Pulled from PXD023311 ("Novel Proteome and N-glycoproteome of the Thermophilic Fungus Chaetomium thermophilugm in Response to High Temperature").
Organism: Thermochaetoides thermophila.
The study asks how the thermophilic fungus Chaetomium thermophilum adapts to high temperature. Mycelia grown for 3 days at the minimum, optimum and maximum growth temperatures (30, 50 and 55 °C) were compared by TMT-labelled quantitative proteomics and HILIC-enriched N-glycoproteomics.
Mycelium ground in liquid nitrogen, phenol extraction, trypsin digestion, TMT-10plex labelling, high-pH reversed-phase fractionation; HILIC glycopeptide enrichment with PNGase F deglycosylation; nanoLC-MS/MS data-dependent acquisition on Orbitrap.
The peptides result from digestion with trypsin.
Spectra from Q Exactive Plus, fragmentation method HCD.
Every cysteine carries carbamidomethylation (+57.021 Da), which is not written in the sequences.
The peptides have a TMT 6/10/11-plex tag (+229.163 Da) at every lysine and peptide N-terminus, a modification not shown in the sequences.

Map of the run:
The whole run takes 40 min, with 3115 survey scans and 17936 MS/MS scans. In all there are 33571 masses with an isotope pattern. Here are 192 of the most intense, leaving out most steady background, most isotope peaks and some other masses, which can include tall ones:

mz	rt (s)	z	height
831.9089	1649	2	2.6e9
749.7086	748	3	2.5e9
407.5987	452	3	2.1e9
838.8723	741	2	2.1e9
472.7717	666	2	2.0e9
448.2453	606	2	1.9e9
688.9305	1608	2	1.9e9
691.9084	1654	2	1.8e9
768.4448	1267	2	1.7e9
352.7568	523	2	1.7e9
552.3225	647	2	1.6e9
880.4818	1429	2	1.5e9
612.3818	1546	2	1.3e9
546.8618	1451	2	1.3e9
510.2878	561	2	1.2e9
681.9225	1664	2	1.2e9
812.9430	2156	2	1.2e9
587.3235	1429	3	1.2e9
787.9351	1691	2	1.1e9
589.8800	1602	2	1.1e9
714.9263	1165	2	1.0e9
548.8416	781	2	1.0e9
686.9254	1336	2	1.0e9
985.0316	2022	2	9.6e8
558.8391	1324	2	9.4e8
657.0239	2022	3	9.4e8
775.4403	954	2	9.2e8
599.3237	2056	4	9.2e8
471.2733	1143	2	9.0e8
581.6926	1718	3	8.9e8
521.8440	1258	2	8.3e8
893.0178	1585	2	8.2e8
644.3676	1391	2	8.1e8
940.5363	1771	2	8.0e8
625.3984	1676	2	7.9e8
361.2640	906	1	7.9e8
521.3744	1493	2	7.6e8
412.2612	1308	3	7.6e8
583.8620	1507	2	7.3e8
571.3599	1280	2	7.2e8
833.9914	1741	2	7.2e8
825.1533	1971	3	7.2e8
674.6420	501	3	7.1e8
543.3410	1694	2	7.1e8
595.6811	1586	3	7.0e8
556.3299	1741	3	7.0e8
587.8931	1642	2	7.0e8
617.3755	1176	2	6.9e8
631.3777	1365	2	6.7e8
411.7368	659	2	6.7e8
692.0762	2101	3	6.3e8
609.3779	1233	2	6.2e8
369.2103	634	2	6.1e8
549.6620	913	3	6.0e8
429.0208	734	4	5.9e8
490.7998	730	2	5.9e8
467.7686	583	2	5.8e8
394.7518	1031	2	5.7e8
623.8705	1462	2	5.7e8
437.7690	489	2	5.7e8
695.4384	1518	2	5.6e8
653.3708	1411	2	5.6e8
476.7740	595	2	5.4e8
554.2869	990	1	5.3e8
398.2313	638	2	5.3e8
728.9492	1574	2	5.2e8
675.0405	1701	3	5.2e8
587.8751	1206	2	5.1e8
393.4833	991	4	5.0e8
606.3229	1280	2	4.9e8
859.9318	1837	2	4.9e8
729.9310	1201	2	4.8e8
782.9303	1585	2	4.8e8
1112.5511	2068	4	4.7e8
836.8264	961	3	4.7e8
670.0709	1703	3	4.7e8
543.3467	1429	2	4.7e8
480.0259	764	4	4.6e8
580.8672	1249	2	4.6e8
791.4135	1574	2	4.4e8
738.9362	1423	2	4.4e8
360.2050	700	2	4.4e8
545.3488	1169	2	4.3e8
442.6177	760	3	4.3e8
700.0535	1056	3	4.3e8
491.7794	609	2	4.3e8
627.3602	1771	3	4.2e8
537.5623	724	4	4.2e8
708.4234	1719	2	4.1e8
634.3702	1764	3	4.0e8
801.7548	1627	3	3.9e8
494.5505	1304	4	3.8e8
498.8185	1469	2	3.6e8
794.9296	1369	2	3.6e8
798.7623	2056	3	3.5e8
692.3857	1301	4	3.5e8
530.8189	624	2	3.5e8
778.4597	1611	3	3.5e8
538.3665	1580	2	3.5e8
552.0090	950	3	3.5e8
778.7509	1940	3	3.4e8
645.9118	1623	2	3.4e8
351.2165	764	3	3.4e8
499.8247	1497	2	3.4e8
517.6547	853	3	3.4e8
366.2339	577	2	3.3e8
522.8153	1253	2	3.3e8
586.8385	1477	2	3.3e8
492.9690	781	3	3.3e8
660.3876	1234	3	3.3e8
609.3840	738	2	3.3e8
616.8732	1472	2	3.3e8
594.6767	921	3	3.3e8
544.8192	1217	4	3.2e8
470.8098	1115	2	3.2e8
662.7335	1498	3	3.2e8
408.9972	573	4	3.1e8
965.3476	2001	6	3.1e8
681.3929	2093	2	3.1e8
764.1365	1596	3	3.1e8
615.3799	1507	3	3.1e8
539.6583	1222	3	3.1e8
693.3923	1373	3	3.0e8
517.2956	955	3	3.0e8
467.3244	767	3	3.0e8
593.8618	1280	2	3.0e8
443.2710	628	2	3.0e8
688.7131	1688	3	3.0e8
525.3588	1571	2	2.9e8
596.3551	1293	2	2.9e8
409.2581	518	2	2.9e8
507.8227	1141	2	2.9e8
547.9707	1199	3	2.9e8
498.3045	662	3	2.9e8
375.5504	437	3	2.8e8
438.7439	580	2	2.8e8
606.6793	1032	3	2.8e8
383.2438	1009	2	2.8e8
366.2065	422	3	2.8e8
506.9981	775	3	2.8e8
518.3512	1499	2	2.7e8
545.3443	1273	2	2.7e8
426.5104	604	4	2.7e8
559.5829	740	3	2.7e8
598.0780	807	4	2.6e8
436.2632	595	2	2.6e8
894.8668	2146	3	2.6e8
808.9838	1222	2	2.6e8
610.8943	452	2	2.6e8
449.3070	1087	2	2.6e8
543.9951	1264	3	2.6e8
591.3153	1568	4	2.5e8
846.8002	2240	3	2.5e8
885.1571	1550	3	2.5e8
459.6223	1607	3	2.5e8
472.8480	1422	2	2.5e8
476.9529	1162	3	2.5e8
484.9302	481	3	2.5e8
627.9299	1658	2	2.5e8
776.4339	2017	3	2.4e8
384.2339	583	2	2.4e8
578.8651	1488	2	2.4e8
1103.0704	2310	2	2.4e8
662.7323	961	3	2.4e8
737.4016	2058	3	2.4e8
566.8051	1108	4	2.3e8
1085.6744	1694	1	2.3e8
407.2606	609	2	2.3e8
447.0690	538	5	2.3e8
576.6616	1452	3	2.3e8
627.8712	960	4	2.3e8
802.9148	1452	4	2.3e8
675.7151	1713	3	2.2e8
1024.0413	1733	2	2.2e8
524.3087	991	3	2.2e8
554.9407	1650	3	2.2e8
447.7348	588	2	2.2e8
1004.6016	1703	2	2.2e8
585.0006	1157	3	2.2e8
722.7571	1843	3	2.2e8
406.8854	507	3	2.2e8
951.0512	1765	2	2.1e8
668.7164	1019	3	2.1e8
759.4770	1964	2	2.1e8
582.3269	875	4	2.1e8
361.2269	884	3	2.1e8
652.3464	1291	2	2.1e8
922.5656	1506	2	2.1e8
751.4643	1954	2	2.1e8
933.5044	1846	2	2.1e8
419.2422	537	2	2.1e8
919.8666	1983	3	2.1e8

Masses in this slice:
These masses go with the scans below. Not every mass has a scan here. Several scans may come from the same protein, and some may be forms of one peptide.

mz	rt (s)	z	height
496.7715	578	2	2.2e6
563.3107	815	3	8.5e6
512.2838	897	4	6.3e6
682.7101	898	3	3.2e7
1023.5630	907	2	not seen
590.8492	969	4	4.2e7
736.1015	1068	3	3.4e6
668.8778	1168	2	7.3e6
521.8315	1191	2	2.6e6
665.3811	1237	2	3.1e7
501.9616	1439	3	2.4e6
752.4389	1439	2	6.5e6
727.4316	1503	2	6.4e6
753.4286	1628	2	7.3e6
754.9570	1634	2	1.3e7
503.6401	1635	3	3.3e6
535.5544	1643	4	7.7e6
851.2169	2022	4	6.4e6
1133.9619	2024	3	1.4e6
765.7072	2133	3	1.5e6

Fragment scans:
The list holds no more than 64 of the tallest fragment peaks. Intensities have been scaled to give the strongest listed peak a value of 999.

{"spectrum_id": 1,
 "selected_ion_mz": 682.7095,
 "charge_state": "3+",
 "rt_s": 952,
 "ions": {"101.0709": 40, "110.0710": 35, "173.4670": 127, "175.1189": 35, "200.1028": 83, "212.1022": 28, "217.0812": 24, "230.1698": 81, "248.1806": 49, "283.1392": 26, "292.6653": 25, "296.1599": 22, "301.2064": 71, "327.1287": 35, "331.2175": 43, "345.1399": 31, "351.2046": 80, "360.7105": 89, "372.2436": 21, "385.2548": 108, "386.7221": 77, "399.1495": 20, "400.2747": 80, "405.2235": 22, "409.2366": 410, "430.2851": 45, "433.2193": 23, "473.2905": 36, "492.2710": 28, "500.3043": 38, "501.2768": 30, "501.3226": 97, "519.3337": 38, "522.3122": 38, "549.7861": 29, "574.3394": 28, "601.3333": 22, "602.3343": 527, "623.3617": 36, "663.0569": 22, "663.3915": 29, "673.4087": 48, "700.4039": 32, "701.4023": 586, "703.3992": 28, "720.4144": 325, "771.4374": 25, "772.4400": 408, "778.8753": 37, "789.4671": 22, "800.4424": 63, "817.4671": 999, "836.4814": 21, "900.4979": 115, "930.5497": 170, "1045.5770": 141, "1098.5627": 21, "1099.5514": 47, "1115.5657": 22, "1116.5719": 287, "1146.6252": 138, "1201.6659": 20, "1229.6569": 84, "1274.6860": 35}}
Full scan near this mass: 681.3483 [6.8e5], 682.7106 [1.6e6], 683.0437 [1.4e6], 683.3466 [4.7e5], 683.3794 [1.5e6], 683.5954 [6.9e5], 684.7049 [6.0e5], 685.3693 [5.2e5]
Likeliest peptide: AATEVAQTDLPPTHPIR 0.99
From: Putative 14-3-3 protein (CTHT_0054410, G0SBQ5, Chaetomium thermophilum)
Peak labels:
y1+ +R	175.1189
y3+ +PI	385.2548
y4+ +H	522.3122
y5+ +T	623.3617
y6+ +P	720.4144
y6++	360.7105
y7+ +P	817.4671
y7++	409.2366
y8+ +L	930.5497
y9+ +D	1045.5770
y10+ +T	1146.6252
y11+ +Q	1274.6860
b1+ +A	301.2064
b2+ +A	372.2436
b3+ +T	473.2905
b4+ +E	602.3343
b5+ +V	701.4023
b6+ +A	772.4400
b7+ +Q	900.4979
b9+ +TD	1116.5719
b10+ +L	1229.6569
y7-NH3+	800.4424
b9-H2O+	1098.5627
b9-NH3+	1099.5514
a4+	574.3394
a5+	673.4087
a10+	1201.6659
int AQ	200.1028
int TD	217.0812
int PPT	296.1599
int QTD-H2O	327.1287
int QTD	345.1399
int PPTH	433.2193
imm. Q	101.0709
imm. H	110.0710
intact tag	230.1698

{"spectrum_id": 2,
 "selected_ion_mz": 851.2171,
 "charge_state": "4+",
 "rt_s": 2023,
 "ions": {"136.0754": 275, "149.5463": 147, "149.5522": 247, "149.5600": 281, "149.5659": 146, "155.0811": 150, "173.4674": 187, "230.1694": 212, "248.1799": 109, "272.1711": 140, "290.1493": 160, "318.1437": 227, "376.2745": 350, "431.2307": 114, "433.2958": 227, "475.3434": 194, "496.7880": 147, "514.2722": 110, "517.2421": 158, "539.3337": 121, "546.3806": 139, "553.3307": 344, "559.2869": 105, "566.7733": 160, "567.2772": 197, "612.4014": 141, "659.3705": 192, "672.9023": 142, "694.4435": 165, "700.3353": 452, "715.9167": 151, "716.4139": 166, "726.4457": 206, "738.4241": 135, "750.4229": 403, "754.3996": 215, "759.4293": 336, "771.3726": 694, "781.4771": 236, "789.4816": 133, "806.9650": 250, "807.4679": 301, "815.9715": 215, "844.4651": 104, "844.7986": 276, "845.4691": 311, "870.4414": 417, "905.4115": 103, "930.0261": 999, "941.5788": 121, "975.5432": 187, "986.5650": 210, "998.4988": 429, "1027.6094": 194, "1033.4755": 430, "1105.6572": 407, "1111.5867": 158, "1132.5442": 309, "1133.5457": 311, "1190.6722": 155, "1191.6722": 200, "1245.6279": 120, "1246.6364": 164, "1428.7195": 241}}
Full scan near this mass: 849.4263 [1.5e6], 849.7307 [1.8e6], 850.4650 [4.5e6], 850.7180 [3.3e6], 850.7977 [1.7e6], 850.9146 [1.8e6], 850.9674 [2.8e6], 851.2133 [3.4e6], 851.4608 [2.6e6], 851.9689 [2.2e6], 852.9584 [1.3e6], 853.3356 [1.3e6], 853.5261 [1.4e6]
Likeliest peptide: LTIHSPNIPDLSLIDLPGYIQVAGENQPR via the M+2 peak 0.99
From: Dynamin-like GTPase MGM1, mitochondrial (MGM1, G0SGC7, Chaetomium thermophilum)
Peak labels:
y2+ +PR	272.1711
y4+ +NQ	514.2722
y6+ +GE	700.3353
y7+ +A	771.3726
y8+ +V	870.4414
y9+ +Q	998.4988
y10+ +I	1111.5867
y13+ +PGY	1428.7195
b4+	694.4435
b5+ +S	781.4771
b7++ +PN	496.7880
b8+ +I	1105.6572
b8++	553.3307
b10++ +PD	659.3705
b11++ +L	715.9167
b12++ +S	759.4293
b13++ +L	815.9715
b15++ +ID	930.0261
b16++ +L	986.5650
b7-NH3+	975.5432
b12-H2O++	750.4229
b13-H2O++	806.9650
int PG	155.0811
int PGY	318.1437
int LPGY	431.2307
int PGYIQ	559.2869
imm. Y	136.0754
intact tag	230.1694
b11++ isotope	716.4139
b13-H2O++ isotope	807.4679

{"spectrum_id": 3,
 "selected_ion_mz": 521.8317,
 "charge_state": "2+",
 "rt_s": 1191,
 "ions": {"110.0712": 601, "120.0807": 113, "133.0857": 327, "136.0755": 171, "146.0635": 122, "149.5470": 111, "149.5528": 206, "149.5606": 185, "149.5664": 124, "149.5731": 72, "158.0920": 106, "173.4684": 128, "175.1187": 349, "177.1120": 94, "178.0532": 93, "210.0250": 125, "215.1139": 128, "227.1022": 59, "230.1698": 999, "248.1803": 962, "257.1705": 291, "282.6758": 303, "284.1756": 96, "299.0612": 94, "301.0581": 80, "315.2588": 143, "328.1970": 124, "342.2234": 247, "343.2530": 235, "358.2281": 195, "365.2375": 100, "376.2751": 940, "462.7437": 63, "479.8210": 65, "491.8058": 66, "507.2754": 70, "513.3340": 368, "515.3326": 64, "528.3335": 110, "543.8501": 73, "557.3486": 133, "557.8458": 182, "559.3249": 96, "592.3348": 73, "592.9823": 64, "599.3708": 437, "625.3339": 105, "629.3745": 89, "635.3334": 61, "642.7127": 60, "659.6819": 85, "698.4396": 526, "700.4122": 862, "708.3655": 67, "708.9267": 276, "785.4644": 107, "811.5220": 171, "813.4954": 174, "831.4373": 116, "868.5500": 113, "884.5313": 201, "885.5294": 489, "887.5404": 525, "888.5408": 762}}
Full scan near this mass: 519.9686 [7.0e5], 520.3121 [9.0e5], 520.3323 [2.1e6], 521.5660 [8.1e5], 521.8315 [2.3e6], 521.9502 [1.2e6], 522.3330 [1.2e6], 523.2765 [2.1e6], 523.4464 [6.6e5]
Likeliest peptide: LANAVLGR 0.99
From: DUF3752 domain-containing protein (CTHT_0055040, G0SBW6, Chaetomium thermophilum)
Peak labels:
y1+ +R	175.1187
y5+	515.3326
y6+ +N	629.3745
y7+ +A	700.4122
b1+ +L	343.2530
b3+ +AN	528.3335
b4+ +A	599.3708
b5+ +V	698.4396
b6+ +L	811.5220
b7+ +G	868.5500
y1-NH3+	158.0920
y2-NH3+	215.1139
y3-NH3+	328.1970
a1+	315.2588
intact tag	230.1698

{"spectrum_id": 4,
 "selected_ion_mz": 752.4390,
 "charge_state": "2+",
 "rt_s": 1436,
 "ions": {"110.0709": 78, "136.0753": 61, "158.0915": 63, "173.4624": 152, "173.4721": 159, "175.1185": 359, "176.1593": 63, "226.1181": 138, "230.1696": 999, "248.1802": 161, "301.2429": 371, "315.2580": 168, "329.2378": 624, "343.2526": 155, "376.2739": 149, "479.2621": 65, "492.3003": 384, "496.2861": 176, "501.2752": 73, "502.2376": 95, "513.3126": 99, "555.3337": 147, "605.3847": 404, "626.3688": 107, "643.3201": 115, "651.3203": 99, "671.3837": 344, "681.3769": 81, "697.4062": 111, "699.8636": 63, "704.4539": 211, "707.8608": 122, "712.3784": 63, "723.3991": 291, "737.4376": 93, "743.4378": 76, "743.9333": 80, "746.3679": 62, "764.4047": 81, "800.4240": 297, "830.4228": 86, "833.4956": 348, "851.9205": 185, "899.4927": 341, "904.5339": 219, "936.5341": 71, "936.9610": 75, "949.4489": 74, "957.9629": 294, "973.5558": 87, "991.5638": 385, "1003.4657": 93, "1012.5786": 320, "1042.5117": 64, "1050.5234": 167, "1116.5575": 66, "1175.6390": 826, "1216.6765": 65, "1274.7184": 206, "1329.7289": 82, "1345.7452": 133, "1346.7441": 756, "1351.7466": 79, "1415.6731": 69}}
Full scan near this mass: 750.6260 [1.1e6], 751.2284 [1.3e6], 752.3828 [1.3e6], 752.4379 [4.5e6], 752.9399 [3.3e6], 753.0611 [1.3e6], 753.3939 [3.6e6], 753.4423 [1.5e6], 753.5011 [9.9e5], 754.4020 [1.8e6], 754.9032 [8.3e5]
Likeliest peptide: VYLVEASPQLR 0.99
From: Protein arginine methyltransferase NDUFAF7 (CTHT_0070890, G0SFH9, Chaetomium thermophilum)
Peak labels:
y1+ +R	175.1185
y4+ +PQL	513.3126
y6+ +AS	671.3837
y7+ +E	800.4240
y8+ +V	899.4927
y9+ +L	1012.5786
y10+ +Y	1175.6390
b1+ +V	329.2378
b2+ +Y	492.3003
b3+ +L	605.3847
b4+ +V	704.4539
b5+ +E	833.4956
b6+ +A	904.5339
b7+ +S	991.5638
b9+ +PQ	1216.6765
y1-NH3+	158.0915
y4-NH3+	496.2861
b7-H2O+	973.5558
a1+	301.2429
precursor-H2O++	743.4378
int PQ	226.1181
imm. Y	136.0753
intact tag	230.1696
precursor-H2O++ isotope	743.9333

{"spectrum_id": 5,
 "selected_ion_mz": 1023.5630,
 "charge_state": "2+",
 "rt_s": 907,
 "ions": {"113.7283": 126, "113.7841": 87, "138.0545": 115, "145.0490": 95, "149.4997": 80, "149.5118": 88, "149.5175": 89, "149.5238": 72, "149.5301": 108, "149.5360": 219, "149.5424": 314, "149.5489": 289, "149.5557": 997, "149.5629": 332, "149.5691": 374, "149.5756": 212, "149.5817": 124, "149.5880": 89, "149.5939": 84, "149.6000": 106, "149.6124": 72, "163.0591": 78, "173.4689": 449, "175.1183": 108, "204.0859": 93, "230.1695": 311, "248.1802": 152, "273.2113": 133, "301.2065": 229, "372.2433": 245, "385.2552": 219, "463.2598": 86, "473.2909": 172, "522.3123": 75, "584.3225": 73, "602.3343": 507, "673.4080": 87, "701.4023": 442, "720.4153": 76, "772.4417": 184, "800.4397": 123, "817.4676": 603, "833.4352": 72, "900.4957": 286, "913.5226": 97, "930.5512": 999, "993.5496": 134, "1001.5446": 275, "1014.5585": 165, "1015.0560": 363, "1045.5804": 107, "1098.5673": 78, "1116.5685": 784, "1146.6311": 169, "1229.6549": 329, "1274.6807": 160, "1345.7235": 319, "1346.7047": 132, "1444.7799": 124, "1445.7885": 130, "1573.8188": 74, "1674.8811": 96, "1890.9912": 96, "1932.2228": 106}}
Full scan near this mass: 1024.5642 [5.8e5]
Same neutral mass as scan 1, in a different charge state. Shared peaks include that scan's y3+, y4+, y6+, y7+, y8+, y9+, y10+ and y11+.
Likeliest peptide: AATEVAQTDLPPTHPIR 0.99
From: Putative 14-3-3 protein (CTHT_0054410, G0SBQ5, Chaetomium thermophilum)
Peak labels:
y1+ +R	175.1183
y3+ +PI	385.2552
y4+ +H	522.3123
y6+ +PT	720.4153
y7+ +P	817.4676
y8+ +L	930.5512
y9+ +D	1045.5804
y10+ +T	1146.6311
y11+ +Q	1274.6807
y12+ +A	1345.7235
y13+ +V	1444.7799
y14+ +E	1573.8188
y15+ +T	1674.8811
b1+ +A	301.2065
b2+ +A	372.2433
b3+ +T	473.2909
b4+ +E	602.3343
b5+ +V	701.4023
b6+ +A	772.4417
b7+ +Q	900.4957
b8+ +T	1001.5446
b9+ +D	1116.5685
b10+ +L	1229.6549
y7-NH3+	800.4397
y8-NH3+	913.5226
b4-H2O+	584.3225
b9-H2O+	1098.5673
a1+	273.2113
a5+	673.4080
precursor-H2O++	1014.5585
precursor-NH3++	1015.0560
intact tag	230.1695
y13+ isotope	1445.7885

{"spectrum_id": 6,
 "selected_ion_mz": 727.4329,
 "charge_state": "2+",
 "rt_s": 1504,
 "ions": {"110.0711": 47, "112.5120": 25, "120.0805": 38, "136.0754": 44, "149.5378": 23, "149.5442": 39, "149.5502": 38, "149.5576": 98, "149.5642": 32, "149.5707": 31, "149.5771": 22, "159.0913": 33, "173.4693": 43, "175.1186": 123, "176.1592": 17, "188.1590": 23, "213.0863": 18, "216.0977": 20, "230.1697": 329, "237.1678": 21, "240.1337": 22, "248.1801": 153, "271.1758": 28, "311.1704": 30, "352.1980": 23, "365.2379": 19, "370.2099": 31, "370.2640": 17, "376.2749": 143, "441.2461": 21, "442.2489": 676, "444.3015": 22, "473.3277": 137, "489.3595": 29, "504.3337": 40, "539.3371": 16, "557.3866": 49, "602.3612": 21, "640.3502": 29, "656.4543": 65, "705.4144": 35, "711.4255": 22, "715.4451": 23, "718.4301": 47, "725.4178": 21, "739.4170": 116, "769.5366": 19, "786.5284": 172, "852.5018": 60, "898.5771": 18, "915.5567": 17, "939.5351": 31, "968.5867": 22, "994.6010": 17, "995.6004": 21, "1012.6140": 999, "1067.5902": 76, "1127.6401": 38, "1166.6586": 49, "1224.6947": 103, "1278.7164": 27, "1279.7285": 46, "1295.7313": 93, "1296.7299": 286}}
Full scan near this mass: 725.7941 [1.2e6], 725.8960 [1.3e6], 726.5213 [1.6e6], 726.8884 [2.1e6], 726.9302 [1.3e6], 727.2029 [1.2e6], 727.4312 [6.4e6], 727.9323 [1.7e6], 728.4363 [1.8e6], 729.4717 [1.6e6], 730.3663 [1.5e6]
Likeliest peptide: PDPTVISQVIR 0.99
From: Uncharacterized protein (CTHT_0000280, G0RXT1, Chaetomium thermophilum)
Peak labels:
y1+ +R	175.1186
y5+	602.3612
y6+ +I	715.4451
y8+ +TV	915.5567
y9+ +P	1012.6140
y10+ +D	1127.6401
b2+ +PD	442.2489
b4+ +PT	640.3502
b5+ +V	739.4170
b6+ +I	852.5018
b7+ +S	939.5351
b8+ +Q	1067.5902
b9+ +V	1166.6586
y2-NH3+	271.1758
y9-H2O+	994.6010
a5+	711.4255
precursor-H2O++	718.4301
int DP	213.0863
int SQ	216.0977
intact tag	230.1697

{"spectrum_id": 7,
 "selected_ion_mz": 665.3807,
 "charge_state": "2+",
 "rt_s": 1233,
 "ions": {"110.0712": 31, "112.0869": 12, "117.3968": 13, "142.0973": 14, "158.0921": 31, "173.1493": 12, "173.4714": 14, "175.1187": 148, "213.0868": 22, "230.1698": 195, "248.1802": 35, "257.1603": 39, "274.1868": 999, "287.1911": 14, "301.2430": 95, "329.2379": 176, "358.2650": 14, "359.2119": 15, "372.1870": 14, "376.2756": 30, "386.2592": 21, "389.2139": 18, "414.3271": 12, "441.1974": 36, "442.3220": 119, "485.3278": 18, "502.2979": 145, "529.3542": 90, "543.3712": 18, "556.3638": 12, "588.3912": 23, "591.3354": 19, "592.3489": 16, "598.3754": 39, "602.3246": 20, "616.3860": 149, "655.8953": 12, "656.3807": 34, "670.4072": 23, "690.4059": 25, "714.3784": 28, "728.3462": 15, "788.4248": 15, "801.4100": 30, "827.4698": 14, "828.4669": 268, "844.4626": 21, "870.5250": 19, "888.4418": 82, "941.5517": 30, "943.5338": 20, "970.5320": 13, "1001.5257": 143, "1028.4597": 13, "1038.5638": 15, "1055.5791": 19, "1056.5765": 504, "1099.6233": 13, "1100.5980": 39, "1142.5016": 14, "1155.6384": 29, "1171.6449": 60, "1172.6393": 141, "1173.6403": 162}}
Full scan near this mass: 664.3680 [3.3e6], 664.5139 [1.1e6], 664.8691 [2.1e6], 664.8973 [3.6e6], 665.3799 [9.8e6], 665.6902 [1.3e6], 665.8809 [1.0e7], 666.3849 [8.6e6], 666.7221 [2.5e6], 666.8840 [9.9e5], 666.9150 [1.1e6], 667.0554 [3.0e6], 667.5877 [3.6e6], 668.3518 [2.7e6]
Likeliest peptide: VLSSPDIDVR 0.99
From: Coatomer subunit beta (CTHT_0034860, G0S6G7, Chaetomium thermophilum)
Peak labels:
y1+ +R	175.1187
y2+ +V	274.1868
y3+ +D	389.2139
y4+ +I	502.2979
y6+ +PD	714.3784
y7+ +S	801.4100
y8+ +S	888.4418
y9+ +L	1001.5257
b1+ +V	329.2379
b2+ +L	442.3220
b3+ +S	529.3542
b4+ +S	616.3860
b6+ +PD	828.4669
b7+ +I	941.5517
b8+ +D	1056.5765
b9+ +V	1155.6384
y1-NH3+	158.0921
y2-NH3+	257.1603
y3-NH3+	372.1870
b4-H2O+	598.3754
b8-H2O+	1038.5638
a1+	301.2430
a2+	414.3271
a4+	588.3912
precursor-H2O++	656.3807
int PD	213.0868
int PDID	441.1974
imm. R-NH3	112.0869
intact tag	230.1698
Another precursor seems to contribute: M[+15.9949]TIVLTGQDSVVEQAR [z=3] - b3+ 591.3354, y5+ 602.3246, b4+ 690.4059, y7+ 788.4248

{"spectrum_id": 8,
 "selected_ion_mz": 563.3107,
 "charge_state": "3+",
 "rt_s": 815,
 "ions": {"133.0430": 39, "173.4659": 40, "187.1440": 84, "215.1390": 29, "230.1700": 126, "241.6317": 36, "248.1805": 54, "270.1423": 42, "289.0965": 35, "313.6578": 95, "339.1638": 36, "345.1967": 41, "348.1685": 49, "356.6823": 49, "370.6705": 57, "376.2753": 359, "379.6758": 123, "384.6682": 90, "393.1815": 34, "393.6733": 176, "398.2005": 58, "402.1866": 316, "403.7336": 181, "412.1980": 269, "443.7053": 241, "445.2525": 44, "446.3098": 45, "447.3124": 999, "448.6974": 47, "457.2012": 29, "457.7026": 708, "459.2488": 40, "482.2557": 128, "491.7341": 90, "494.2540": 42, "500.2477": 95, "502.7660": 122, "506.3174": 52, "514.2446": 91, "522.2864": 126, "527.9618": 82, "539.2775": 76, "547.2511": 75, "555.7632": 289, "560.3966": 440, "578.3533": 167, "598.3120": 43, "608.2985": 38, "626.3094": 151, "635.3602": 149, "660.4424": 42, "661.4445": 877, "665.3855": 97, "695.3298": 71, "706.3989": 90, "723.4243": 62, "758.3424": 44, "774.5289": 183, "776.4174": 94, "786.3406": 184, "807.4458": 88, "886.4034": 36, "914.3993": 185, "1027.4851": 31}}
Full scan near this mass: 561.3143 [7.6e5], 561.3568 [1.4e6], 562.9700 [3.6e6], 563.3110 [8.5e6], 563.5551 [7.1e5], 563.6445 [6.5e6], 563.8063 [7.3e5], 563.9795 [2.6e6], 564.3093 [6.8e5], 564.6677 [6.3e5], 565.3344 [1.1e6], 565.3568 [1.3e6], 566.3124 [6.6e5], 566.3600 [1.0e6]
Likeliest peptide: DHGSCQITIAK 0.99
From: 40S ribosomal protein S21-like protein (CTHT_0074200, G0SI21, Chaetomium thermophilum)
Peak labels:
y1+ +K	376.2753
y2+ +A	447.3124
y3+ +I	560.3966
y4+ +T	661.4445
y5+ +I	774.5289
b1+ +D	345.1967
b2+ +H	482.2557
b2++	241.6317
b3+ +G	539.2775
b3++	270.1423
b4+ +S	626.3094
b4++	313.6578
b5+ +C	786.3406
b5++	393.6733
b6+ +Q	914.3993
b6++	457.7026
b7+ +I	1027.4851
b7++	514.2446
b4-H2O+	608.2985
b5-H2O++	384.6682
b6-H2O++	448.6974
b8-H2O++	555.7632
a4+	598.3120
a5+	758.3424
a6+	886.4034
int IT-CO	187.1440
int IT	215.1390
int CQ	289.0965
imm. C(cam)	133.0430
intact tag	230.1700

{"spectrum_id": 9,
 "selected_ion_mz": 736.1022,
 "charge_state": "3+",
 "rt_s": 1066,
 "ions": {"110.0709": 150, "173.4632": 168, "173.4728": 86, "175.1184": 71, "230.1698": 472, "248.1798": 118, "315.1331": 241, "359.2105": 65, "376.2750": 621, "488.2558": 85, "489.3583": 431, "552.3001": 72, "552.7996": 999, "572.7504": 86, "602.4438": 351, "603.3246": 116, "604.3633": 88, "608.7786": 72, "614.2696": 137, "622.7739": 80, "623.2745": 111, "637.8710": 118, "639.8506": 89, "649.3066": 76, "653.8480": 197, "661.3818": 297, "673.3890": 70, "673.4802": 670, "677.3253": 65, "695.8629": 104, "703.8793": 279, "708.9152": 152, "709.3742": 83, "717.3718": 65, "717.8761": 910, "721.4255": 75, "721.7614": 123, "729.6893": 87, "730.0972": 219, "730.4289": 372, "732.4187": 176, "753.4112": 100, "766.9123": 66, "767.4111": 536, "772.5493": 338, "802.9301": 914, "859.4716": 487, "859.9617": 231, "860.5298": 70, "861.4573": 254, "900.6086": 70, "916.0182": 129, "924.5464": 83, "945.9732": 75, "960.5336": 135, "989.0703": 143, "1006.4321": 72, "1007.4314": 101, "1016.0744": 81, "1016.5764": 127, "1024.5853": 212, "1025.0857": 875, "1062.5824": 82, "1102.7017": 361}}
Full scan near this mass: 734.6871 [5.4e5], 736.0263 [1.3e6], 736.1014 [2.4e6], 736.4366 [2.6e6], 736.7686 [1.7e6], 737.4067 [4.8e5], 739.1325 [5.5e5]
Likeliest peptide: EESKGN[+0.9840]TTQVALIK 0.95
From: Putative 14-3-3 protein (CTHT_0054410, G0SBQ5, Chaetomium thermophilum)
Peak labels:
y1+ +K	376.2750
y2+ +I	489.3583
y3+ +L	602.4438
y4+ +A	673.4802
y5+ +V	772.5493
y6+ +Q	900.6086
y8+ +TT	1102.7017
y13++	924.5464
b1+ +E	359.2105
b2+ +E	488.2558
b6++	552.7996
b7++ +T	603.3246
b8++ +T	653.8480
b9++ +Q	717.8761
b10++ +V	767.4111
b11++ +A	802.9301
b12++ +L	859.4716
b13++ +I	916.0182
precursor-H2O+++	730.0972
precursor-NH3+++	730.4289
intact tag	230.1698

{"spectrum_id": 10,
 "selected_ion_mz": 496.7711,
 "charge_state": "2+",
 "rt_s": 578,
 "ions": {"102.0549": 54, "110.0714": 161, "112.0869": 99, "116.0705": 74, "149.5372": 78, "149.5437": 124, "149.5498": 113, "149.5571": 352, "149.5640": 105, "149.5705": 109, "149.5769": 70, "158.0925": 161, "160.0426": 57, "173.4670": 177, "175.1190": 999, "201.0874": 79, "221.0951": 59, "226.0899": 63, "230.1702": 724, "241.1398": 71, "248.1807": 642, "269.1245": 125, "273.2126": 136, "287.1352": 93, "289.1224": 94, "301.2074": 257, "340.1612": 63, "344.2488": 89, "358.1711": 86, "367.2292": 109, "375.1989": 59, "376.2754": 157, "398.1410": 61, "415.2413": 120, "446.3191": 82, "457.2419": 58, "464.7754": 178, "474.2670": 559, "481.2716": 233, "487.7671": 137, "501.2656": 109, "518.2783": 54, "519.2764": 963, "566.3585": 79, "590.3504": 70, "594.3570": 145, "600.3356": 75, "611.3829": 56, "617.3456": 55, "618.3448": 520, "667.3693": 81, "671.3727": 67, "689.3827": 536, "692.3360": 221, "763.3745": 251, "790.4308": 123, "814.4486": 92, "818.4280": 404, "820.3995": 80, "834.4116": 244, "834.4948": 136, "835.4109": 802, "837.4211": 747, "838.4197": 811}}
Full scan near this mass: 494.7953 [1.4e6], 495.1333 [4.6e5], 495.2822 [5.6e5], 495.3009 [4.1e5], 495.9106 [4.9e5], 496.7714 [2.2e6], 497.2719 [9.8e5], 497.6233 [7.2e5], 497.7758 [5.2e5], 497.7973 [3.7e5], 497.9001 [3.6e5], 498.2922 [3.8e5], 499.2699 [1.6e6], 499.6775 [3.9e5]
Likeliest peptide: AM[+15.9949]GIAER 0.30
From: Protein arginine methyltransferase NDUFAF7 (CTHT_0070890, G0SFH9, Chaetomium thermophilum), if the peptide is right
Peak labels:
y1+ +R	175.1190
y3+ +AE	375.1989
y6+ +M[+15.9949]GI	692.3360
b1+ +A	301.2074
b4+ +M[+15.9949]GI	618.3448
b5+ +A	689.3827
b6+ +E	818.4280
y1-NH3+	158.0925
y2-NH3+	287.1352
y3-NH3+	358.1711
b4-H2O+	600.3356
b5-H2O+	671.3727
a1+	273.2126
a4+	590.3504
a6+	790.4308
precursor-CH4SO++	464.7754
precursor-H2O++	487.7671
imm. E	102.0549
imm. R-NH3	112.0869
intact tag	230.1702

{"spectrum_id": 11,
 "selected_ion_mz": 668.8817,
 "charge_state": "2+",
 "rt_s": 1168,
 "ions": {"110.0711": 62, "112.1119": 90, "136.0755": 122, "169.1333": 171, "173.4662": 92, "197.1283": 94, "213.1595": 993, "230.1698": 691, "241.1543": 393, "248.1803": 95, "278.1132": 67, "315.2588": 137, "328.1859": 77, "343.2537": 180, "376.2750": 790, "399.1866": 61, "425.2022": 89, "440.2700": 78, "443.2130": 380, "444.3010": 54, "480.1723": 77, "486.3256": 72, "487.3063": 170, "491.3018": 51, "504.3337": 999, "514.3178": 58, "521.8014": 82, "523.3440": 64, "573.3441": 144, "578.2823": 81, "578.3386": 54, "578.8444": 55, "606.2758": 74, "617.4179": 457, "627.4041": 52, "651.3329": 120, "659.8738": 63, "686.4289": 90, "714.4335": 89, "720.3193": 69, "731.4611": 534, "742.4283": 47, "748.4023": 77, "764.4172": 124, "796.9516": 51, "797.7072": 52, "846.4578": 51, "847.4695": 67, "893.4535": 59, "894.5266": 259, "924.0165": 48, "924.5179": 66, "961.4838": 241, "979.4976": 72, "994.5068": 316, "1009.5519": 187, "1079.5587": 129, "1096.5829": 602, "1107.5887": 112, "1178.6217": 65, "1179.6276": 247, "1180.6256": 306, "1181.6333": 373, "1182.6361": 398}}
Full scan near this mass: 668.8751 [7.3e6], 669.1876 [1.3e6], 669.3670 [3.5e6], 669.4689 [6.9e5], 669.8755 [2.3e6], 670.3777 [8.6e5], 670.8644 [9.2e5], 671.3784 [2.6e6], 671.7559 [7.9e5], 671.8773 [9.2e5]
Likeliest peptide: ITELCDK 0.99
From: Dynamin-like GTPase MGM1, mitochondrial (MGM1, G0SGC7, Chaetomium thermophilum)
Peak labels:
y1+ +K	376.2750
y2+ +D	491.3018
y3+ +C	651.3329
y4+ +L	764.4172
y5+ +E	893.4535
y6+ +T	994.5068
b1+ +I	343.2537
b2+ +T	444.3010
b3+ +E	573.3441
b4+ +L	686.4289
b5+ +C	846.4578
b6+ +D	961.4838
a1+	315.2588
precursor-H2O++	659.8738
intact tag	230.1698

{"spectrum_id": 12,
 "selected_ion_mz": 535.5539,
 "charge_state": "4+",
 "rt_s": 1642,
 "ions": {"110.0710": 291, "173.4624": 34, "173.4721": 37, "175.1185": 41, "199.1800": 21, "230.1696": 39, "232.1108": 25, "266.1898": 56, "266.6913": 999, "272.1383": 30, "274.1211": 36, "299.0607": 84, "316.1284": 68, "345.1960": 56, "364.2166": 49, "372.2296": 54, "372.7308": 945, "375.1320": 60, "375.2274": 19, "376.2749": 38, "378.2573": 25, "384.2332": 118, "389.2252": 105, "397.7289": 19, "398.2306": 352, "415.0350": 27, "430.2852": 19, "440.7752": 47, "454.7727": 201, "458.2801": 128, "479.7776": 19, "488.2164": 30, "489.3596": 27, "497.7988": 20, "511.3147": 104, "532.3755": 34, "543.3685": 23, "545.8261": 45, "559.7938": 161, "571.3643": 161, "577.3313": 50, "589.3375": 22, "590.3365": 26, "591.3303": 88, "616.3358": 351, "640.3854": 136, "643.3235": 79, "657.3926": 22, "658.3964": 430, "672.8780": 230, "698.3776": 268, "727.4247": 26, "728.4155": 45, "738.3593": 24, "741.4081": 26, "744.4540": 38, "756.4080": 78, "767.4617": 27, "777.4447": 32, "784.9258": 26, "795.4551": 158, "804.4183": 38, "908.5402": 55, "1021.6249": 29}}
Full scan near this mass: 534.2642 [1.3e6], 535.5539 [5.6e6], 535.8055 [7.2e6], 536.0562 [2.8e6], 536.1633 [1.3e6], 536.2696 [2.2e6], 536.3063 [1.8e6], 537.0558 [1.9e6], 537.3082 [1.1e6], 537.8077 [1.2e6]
Likeliest peptide: DLISHLLCVDPDKR 0.99
From: Serine/threonine-protein kinase-like protein (CTHT_0055480, G0SC09, Chaetomium thermophilum)
Peak labels:
y1+ +R	175.1185
y2+ +K	532.3755
y2++	266.6913
y4+ +PD	744.4540
y4++	372.7308
y6++ +VD	479.7776
y7++ +C	559.7938
y8++ +L	616.3358
y9++ +L	672.8780
y10++ +H	741.4081
y11++ +S	784.9258
b1+ +D	345.1960
b2+ +L	458.2801
b3+ +I	571.3643
b4+ +S	658.3964
b5+ +H	795.4551
b5++	398.2306
b6+ +L	908.5402
b6++	454.7727
b7+ +L	1021.6249
b7++	511.3147
b8++ +C	591.3303
b10++ +VD	698.3776
b12++ +PD	804.4183
y4-NH3+	727.4247
y4-NH3++	364.2166
b4-H2O+	640.3854
b5-H2O+	777.4447
b5-H2O++	389.2252
a2+	430.2852
a3+	543.3685
a5+	767.4617
int LC	274.1211
int CVD	375.1320
int LCVD	488.2164
imm. H	110.0710
intact tag	230.1696

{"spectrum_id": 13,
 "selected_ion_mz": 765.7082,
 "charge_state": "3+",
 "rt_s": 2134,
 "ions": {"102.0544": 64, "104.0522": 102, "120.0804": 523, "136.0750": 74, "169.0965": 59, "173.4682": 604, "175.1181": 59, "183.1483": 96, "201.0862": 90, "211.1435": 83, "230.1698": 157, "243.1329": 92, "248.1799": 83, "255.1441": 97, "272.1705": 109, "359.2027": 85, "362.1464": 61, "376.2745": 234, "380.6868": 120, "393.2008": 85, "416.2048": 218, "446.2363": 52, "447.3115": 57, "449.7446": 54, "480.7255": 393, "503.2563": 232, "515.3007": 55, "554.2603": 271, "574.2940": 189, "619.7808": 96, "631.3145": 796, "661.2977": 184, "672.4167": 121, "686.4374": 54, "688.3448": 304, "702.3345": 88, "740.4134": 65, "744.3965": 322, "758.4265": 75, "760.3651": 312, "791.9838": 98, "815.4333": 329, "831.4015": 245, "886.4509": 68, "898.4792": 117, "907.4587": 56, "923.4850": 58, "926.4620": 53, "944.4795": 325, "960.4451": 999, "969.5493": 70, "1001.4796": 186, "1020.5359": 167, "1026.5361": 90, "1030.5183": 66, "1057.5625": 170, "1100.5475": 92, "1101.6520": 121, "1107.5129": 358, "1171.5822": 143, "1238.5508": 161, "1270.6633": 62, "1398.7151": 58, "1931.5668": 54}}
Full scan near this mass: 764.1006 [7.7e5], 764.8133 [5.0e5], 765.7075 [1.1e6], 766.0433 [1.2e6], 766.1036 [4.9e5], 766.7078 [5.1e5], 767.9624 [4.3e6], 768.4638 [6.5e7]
Likeliest peptide: DSDNVAEFMLEAIGAGSSPR 0.99
From: ABC transporter domain-containing protein (CTHT_0044430, G0S939, Chaetomium thermophilum)
Peak labels:
y1+ +R	175.1181
y2+ +P	272.1705
y3+ +S	359.2027
y4+ +S	446.2363
y5+ +G	503.2563
y6+ +A	574.2940
y7+ +G	631.3145
y8+ +I	744.3965
y9+ +A	815.4333
y10+ +E	944.4795
y11+ +L	1057.5625
b4+	661.2977
b5+ +V	760.3651
b6+ +A	831.4015
b7+ +E	960.4451
b8+ +F	1107.5129
b9+ +M	1238.5508
y2-NH3+	255.1441
y10-H2O+	926.4620
y12-NH3+	1171.5822
int AE	201.0862
int LE	243.1329
imm. E	102.0544
imm. M	104.0522
imm. F	120.0804
intact tag	230.1698

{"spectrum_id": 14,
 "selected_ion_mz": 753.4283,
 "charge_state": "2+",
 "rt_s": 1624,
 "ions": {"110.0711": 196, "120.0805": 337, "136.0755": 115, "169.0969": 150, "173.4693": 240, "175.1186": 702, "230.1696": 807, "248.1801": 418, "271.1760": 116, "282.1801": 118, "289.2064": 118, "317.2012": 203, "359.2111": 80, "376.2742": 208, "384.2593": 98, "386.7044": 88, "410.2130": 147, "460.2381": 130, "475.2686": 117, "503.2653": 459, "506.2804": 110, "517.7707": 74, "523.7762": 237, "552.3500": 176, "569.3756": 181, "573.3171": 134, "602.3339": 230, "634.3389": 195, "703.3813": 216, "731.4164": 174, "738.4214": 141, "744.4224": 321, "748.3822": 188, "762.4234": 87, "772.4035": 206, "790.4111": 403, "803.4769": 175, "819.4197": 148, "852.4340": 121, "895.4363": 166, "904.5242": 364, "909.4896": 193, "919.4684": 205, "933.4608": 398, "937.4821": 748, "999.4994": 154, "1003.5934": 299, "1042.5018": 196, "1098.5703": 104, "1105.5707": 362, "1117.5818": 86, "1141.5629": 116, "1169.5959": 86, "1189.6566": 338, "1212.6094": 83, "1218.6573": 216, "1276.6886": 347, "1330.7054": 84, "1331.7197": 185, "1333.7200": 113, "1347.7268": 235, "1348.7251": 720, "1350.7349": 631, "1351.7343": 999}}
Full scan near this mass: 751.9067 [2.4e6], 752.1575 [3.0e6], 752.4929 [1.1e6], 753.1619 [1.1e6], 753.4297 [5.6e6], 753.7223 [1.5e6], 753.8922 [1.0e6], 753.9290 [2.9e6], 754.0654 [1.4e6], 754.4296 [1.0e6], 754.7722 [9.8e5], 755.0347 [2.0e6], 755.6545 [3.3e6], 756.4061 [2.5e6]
Likeliest peptide: SGEVTSFPALLR 0.99
From: Uncharacterized protein (CTHT_0027270, G0S6Y1, Chaetomium thermophilum)
Peak labels:
y1+ +R	175.1186
y5+	569.3756
y7+ +SF	803.4769
y8+ +T	904.5242
y9+ +V	1003.5934
y11+ +GE	1189.6566
b1+ +S	317.2012
b3+ +GE	503.2653
b4+ +V	602.3339
b5+ +T	703.3813
b6+ +S	790.4111
b7+ +F	937.4821
b9+ +PA	1105.5707
b10+ +L	1218.6573
y2-NH3+	271.1760
y3-NH3+	384.2593
y5-NH3+	552.3500
b6-H2O+	772.4035
b7-H2O+	919.4684
a1+	289.2064
a3+	475.2686
a6+	762.4234
a7+	909.4896
precursor-H2O++	744.4224
int PA	169.0969
int PAL	282.1801
imm. F	120.0805
intact tag	230.1696

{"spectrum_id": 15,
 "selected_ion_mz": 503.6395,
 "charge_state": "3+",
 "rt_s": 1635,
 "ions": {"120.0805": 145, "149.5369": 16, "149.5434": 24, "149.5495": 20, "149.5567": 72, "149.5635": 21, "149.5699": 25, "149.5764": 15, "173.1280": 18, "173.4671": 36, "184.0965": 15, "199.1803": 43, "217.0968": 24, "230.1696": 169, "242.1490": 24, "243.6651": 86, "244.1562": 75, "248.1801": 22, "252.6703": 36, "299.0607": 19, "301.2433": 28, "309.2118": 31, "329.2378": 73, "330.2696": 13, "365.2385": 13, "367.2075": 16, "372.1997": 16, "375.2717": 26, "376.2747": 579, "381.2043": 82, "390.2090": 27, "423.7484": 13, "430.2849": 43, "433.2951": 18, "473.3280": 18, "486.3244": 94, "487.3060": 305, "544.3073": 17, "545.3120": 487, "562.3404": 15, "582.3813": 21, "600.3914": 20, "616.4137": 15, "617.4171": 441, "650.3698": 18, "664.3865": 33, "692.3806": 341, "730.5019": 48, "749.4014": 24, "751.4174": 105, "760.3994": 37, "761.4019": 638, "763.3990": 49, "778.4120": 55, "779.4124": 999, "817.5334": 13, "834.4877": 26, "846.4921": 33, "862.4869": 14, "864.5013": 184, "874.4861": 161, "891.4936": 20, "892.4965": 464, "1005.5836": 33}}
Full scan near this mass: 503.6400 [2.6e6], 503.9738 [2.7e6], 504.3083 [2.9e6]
Likeliest peptide: VTDFSLIQK 0.99
From: Dynamin-like GTPase MGM1, mitochondrial (MGM1, G0SGC7, Chaetomium thermophilum)
Peak labels:
y1+ +K	376.2747
y2++ +Q	252.6703
y3+ +I	617.4171
y3++	309.2118
y4+ +L	730.5019
y5+ +S	817.5334
b1+ +V	329.2378
b2+ +T	430.2849
b3+ +D	545.3120
b4+ +F	692.3806
b5+ +S	779.4124
b6+ +L	892.4965
b7+ +I	1005.5836
y2-H2O+	486.3244
y2-NH3+	487.3060
y2-NH3++	244.1562
y3-NH3+	600.3914
b5-H2O+	761.4019
b6-H2O+	874.4861
a1+	301.2433
a4+	664.3865
a5+	751.4174
a6+	864.5013
int IQ	242.1490
imm. F	120.0805
intact tag	230.1696

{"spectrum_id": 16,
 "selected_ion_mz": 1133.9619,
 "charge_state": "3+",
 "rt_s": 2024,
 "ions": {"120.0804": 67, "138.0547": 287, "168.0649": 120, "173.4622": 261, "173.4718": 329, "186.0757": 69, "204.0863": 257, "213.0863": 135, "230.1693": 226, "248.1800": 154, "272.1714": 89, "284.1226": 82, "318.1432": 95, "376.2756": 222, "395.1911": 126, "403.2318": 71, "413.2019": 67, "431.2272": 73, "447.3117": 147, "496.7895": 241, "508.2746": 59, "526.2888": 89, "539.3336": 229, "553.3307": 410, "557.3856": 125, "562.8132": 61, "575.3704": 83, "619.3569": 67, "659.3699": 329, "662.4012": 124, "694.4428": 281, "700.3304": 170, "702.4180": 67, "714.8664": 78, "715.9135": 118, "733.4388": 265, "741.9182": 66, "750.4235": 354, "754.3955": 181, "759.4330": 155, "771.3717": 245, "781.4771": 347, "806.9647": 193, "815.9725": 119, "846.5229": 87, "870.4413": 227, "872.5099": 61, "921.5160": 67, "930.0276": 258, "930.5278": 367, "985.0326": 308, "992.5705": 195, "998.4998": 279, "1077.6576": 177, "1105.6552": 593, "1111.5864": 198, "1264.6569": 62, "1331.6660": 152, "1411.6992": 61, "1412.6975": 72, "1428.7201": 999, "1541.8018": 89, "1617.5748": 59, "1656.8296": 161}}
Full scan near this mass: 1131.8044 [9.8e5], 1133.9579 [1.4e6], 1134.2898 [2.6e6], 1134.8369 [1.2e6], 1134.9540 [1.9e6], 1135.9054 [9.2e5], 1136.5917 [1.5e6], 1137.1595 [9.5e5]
Likeliest peptide: LTIHSPNIPDLSLIDLPGYIQVAGENQPR 0.90
From: Dynamin-like GTPase MGM1, mitochondrial (MGM1, G0SGC7, Chaetomium thermophilum)
Peak labels:
y2+ +PR	272.1714
y6+	700.3304
y7+ +A	771.3717
y8+ +V	870.4413
y9+ +Q	998.4998
y10+ +I	1111.5864
y12+ +GY	1331.6660
y13+ +P	1428.7201
y13++	714.8664
y14+ +L	1541.8018
y15+ +D	1656.8296
b3+ +LTI	557.3856
b4+ +H	694.4428
b5+ +S	781.4771
b7+ +PN	992.5705
b7++	496.7895
b8+ +I	1105.6552
b8++	553.3307
b10++ +PD	659.3699
b11++ +L	715.9135
b12++ +S	759.4330
b13++ +L	815.9725
b14++ +I	872.5099
b15++ +D	930.0276
y13-NH3+	1411.6992
b12-H2O++	750.4235
b13-H2O++	806.9647
b15-NH3++	921.5160
a8+	1077.6576
int PD	213.0863
int PGY	318.1432
int PDLS	413.2019
int LPGY	431.2272
int PDLSL	526.2888
intact tag	230.1693
b15++ isotope	930.5278
y13-NH3+ isotope	1412.6975

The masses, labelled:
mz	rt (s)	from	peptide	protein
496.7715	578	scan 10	AM[+15.9949]GIAER (only a guess)	Protein arginine methyltransferase NDUFAF7 (G0SFH9), if the peptide is right
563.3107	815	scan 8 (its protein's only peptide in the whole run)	DHGSCQITIAK	40S ribosomal protein S21-like protein (G0SI21) (rests on one peptide)
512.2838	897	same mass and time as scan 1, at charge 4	AATEVAQTDLPPTHPIR	Putative 14-3-3 protein (G0SBQ5)
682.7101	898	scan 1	AATEVAQTDLPPTHPIR	Putative 14-3-3 protein (G0SBQ5)
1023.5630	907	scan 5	AATEVAQTDLPPTHPIR	Putative 14-3-3 protein (G0SBQ5)
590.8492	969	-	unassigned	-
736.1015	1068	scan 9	EESKGN[+0.9840]TTQVALIK	Putative 14-3-3 protein (G0SBQ5)
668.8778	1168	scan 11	ITELCDK	MGM1
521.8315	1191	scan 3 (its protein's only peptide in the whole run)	LANAVLGR	DUF3752 domain-containing protein (G0SBW6) (rests on one peptide)
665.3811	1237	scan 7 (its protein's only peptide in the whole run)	VLSSPDIDVR	Coatomer subunit beta (G0S6G7) (rests on one peptide)
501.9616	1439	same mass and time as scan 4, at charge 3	VYLVEASPQLR	Protein arginine methyltransferase NDUFAF7 (G0SFH9)
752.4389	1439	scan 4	VYLVEASPQLR	Protein arginine methyltransferase NDUFAF7 (G0SFH9)
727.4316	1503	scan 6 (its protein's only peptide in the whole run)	PDPTVISQVIR	Uncharacterized protein (G0RXT1) (rests on one peptide)
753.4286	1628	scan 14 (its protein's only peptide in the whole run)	SGEVTSFPALLR	Uncharacterized protein (G0S6Y1) (rests on one peptide)
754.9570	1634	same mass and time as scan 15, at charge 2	VTDFSLIQK	MGM1
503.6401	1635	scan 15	VTDFSLIQK	MGM1
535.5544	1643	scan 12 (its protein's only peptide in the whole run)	DLISHLLCVDPDKR	Serine/threonine-protein kinase-like protein (G0SC09) (rests on one peptide)
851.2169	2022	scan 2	LTIHSPNIPDLSLIDLPGYIQVAGENQPR via the M+2 peak	MGM1
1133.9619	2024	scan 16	LTIHSPNIPDLSLIDLPGYIQVAGENQPR	MGM1
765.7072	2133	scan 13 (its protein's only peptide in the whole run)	DSDNVAEFMLEAIGAGSSPR	ABC transporter domain-containing protein (G0S939) (rests on one peptide)

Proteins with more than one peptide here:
- Scans 1, 5 and 9: 2 peptides of Putative 14-3-3 protein (CTHT_0054410, G0SBQ5, Chaetomium thermophilum). These scans cover residues 48-61 and 132-148 of its 240 residues.
- Scans 2, 11, 15 and 16: 3 peptides of Dynamin-like GTPase MGM1, mitochondrial (MGM1, G0SGC7, Chaetomium thermophilum). These scans cover residues 315-323, 345-373 and 379-385 of its 939 residues.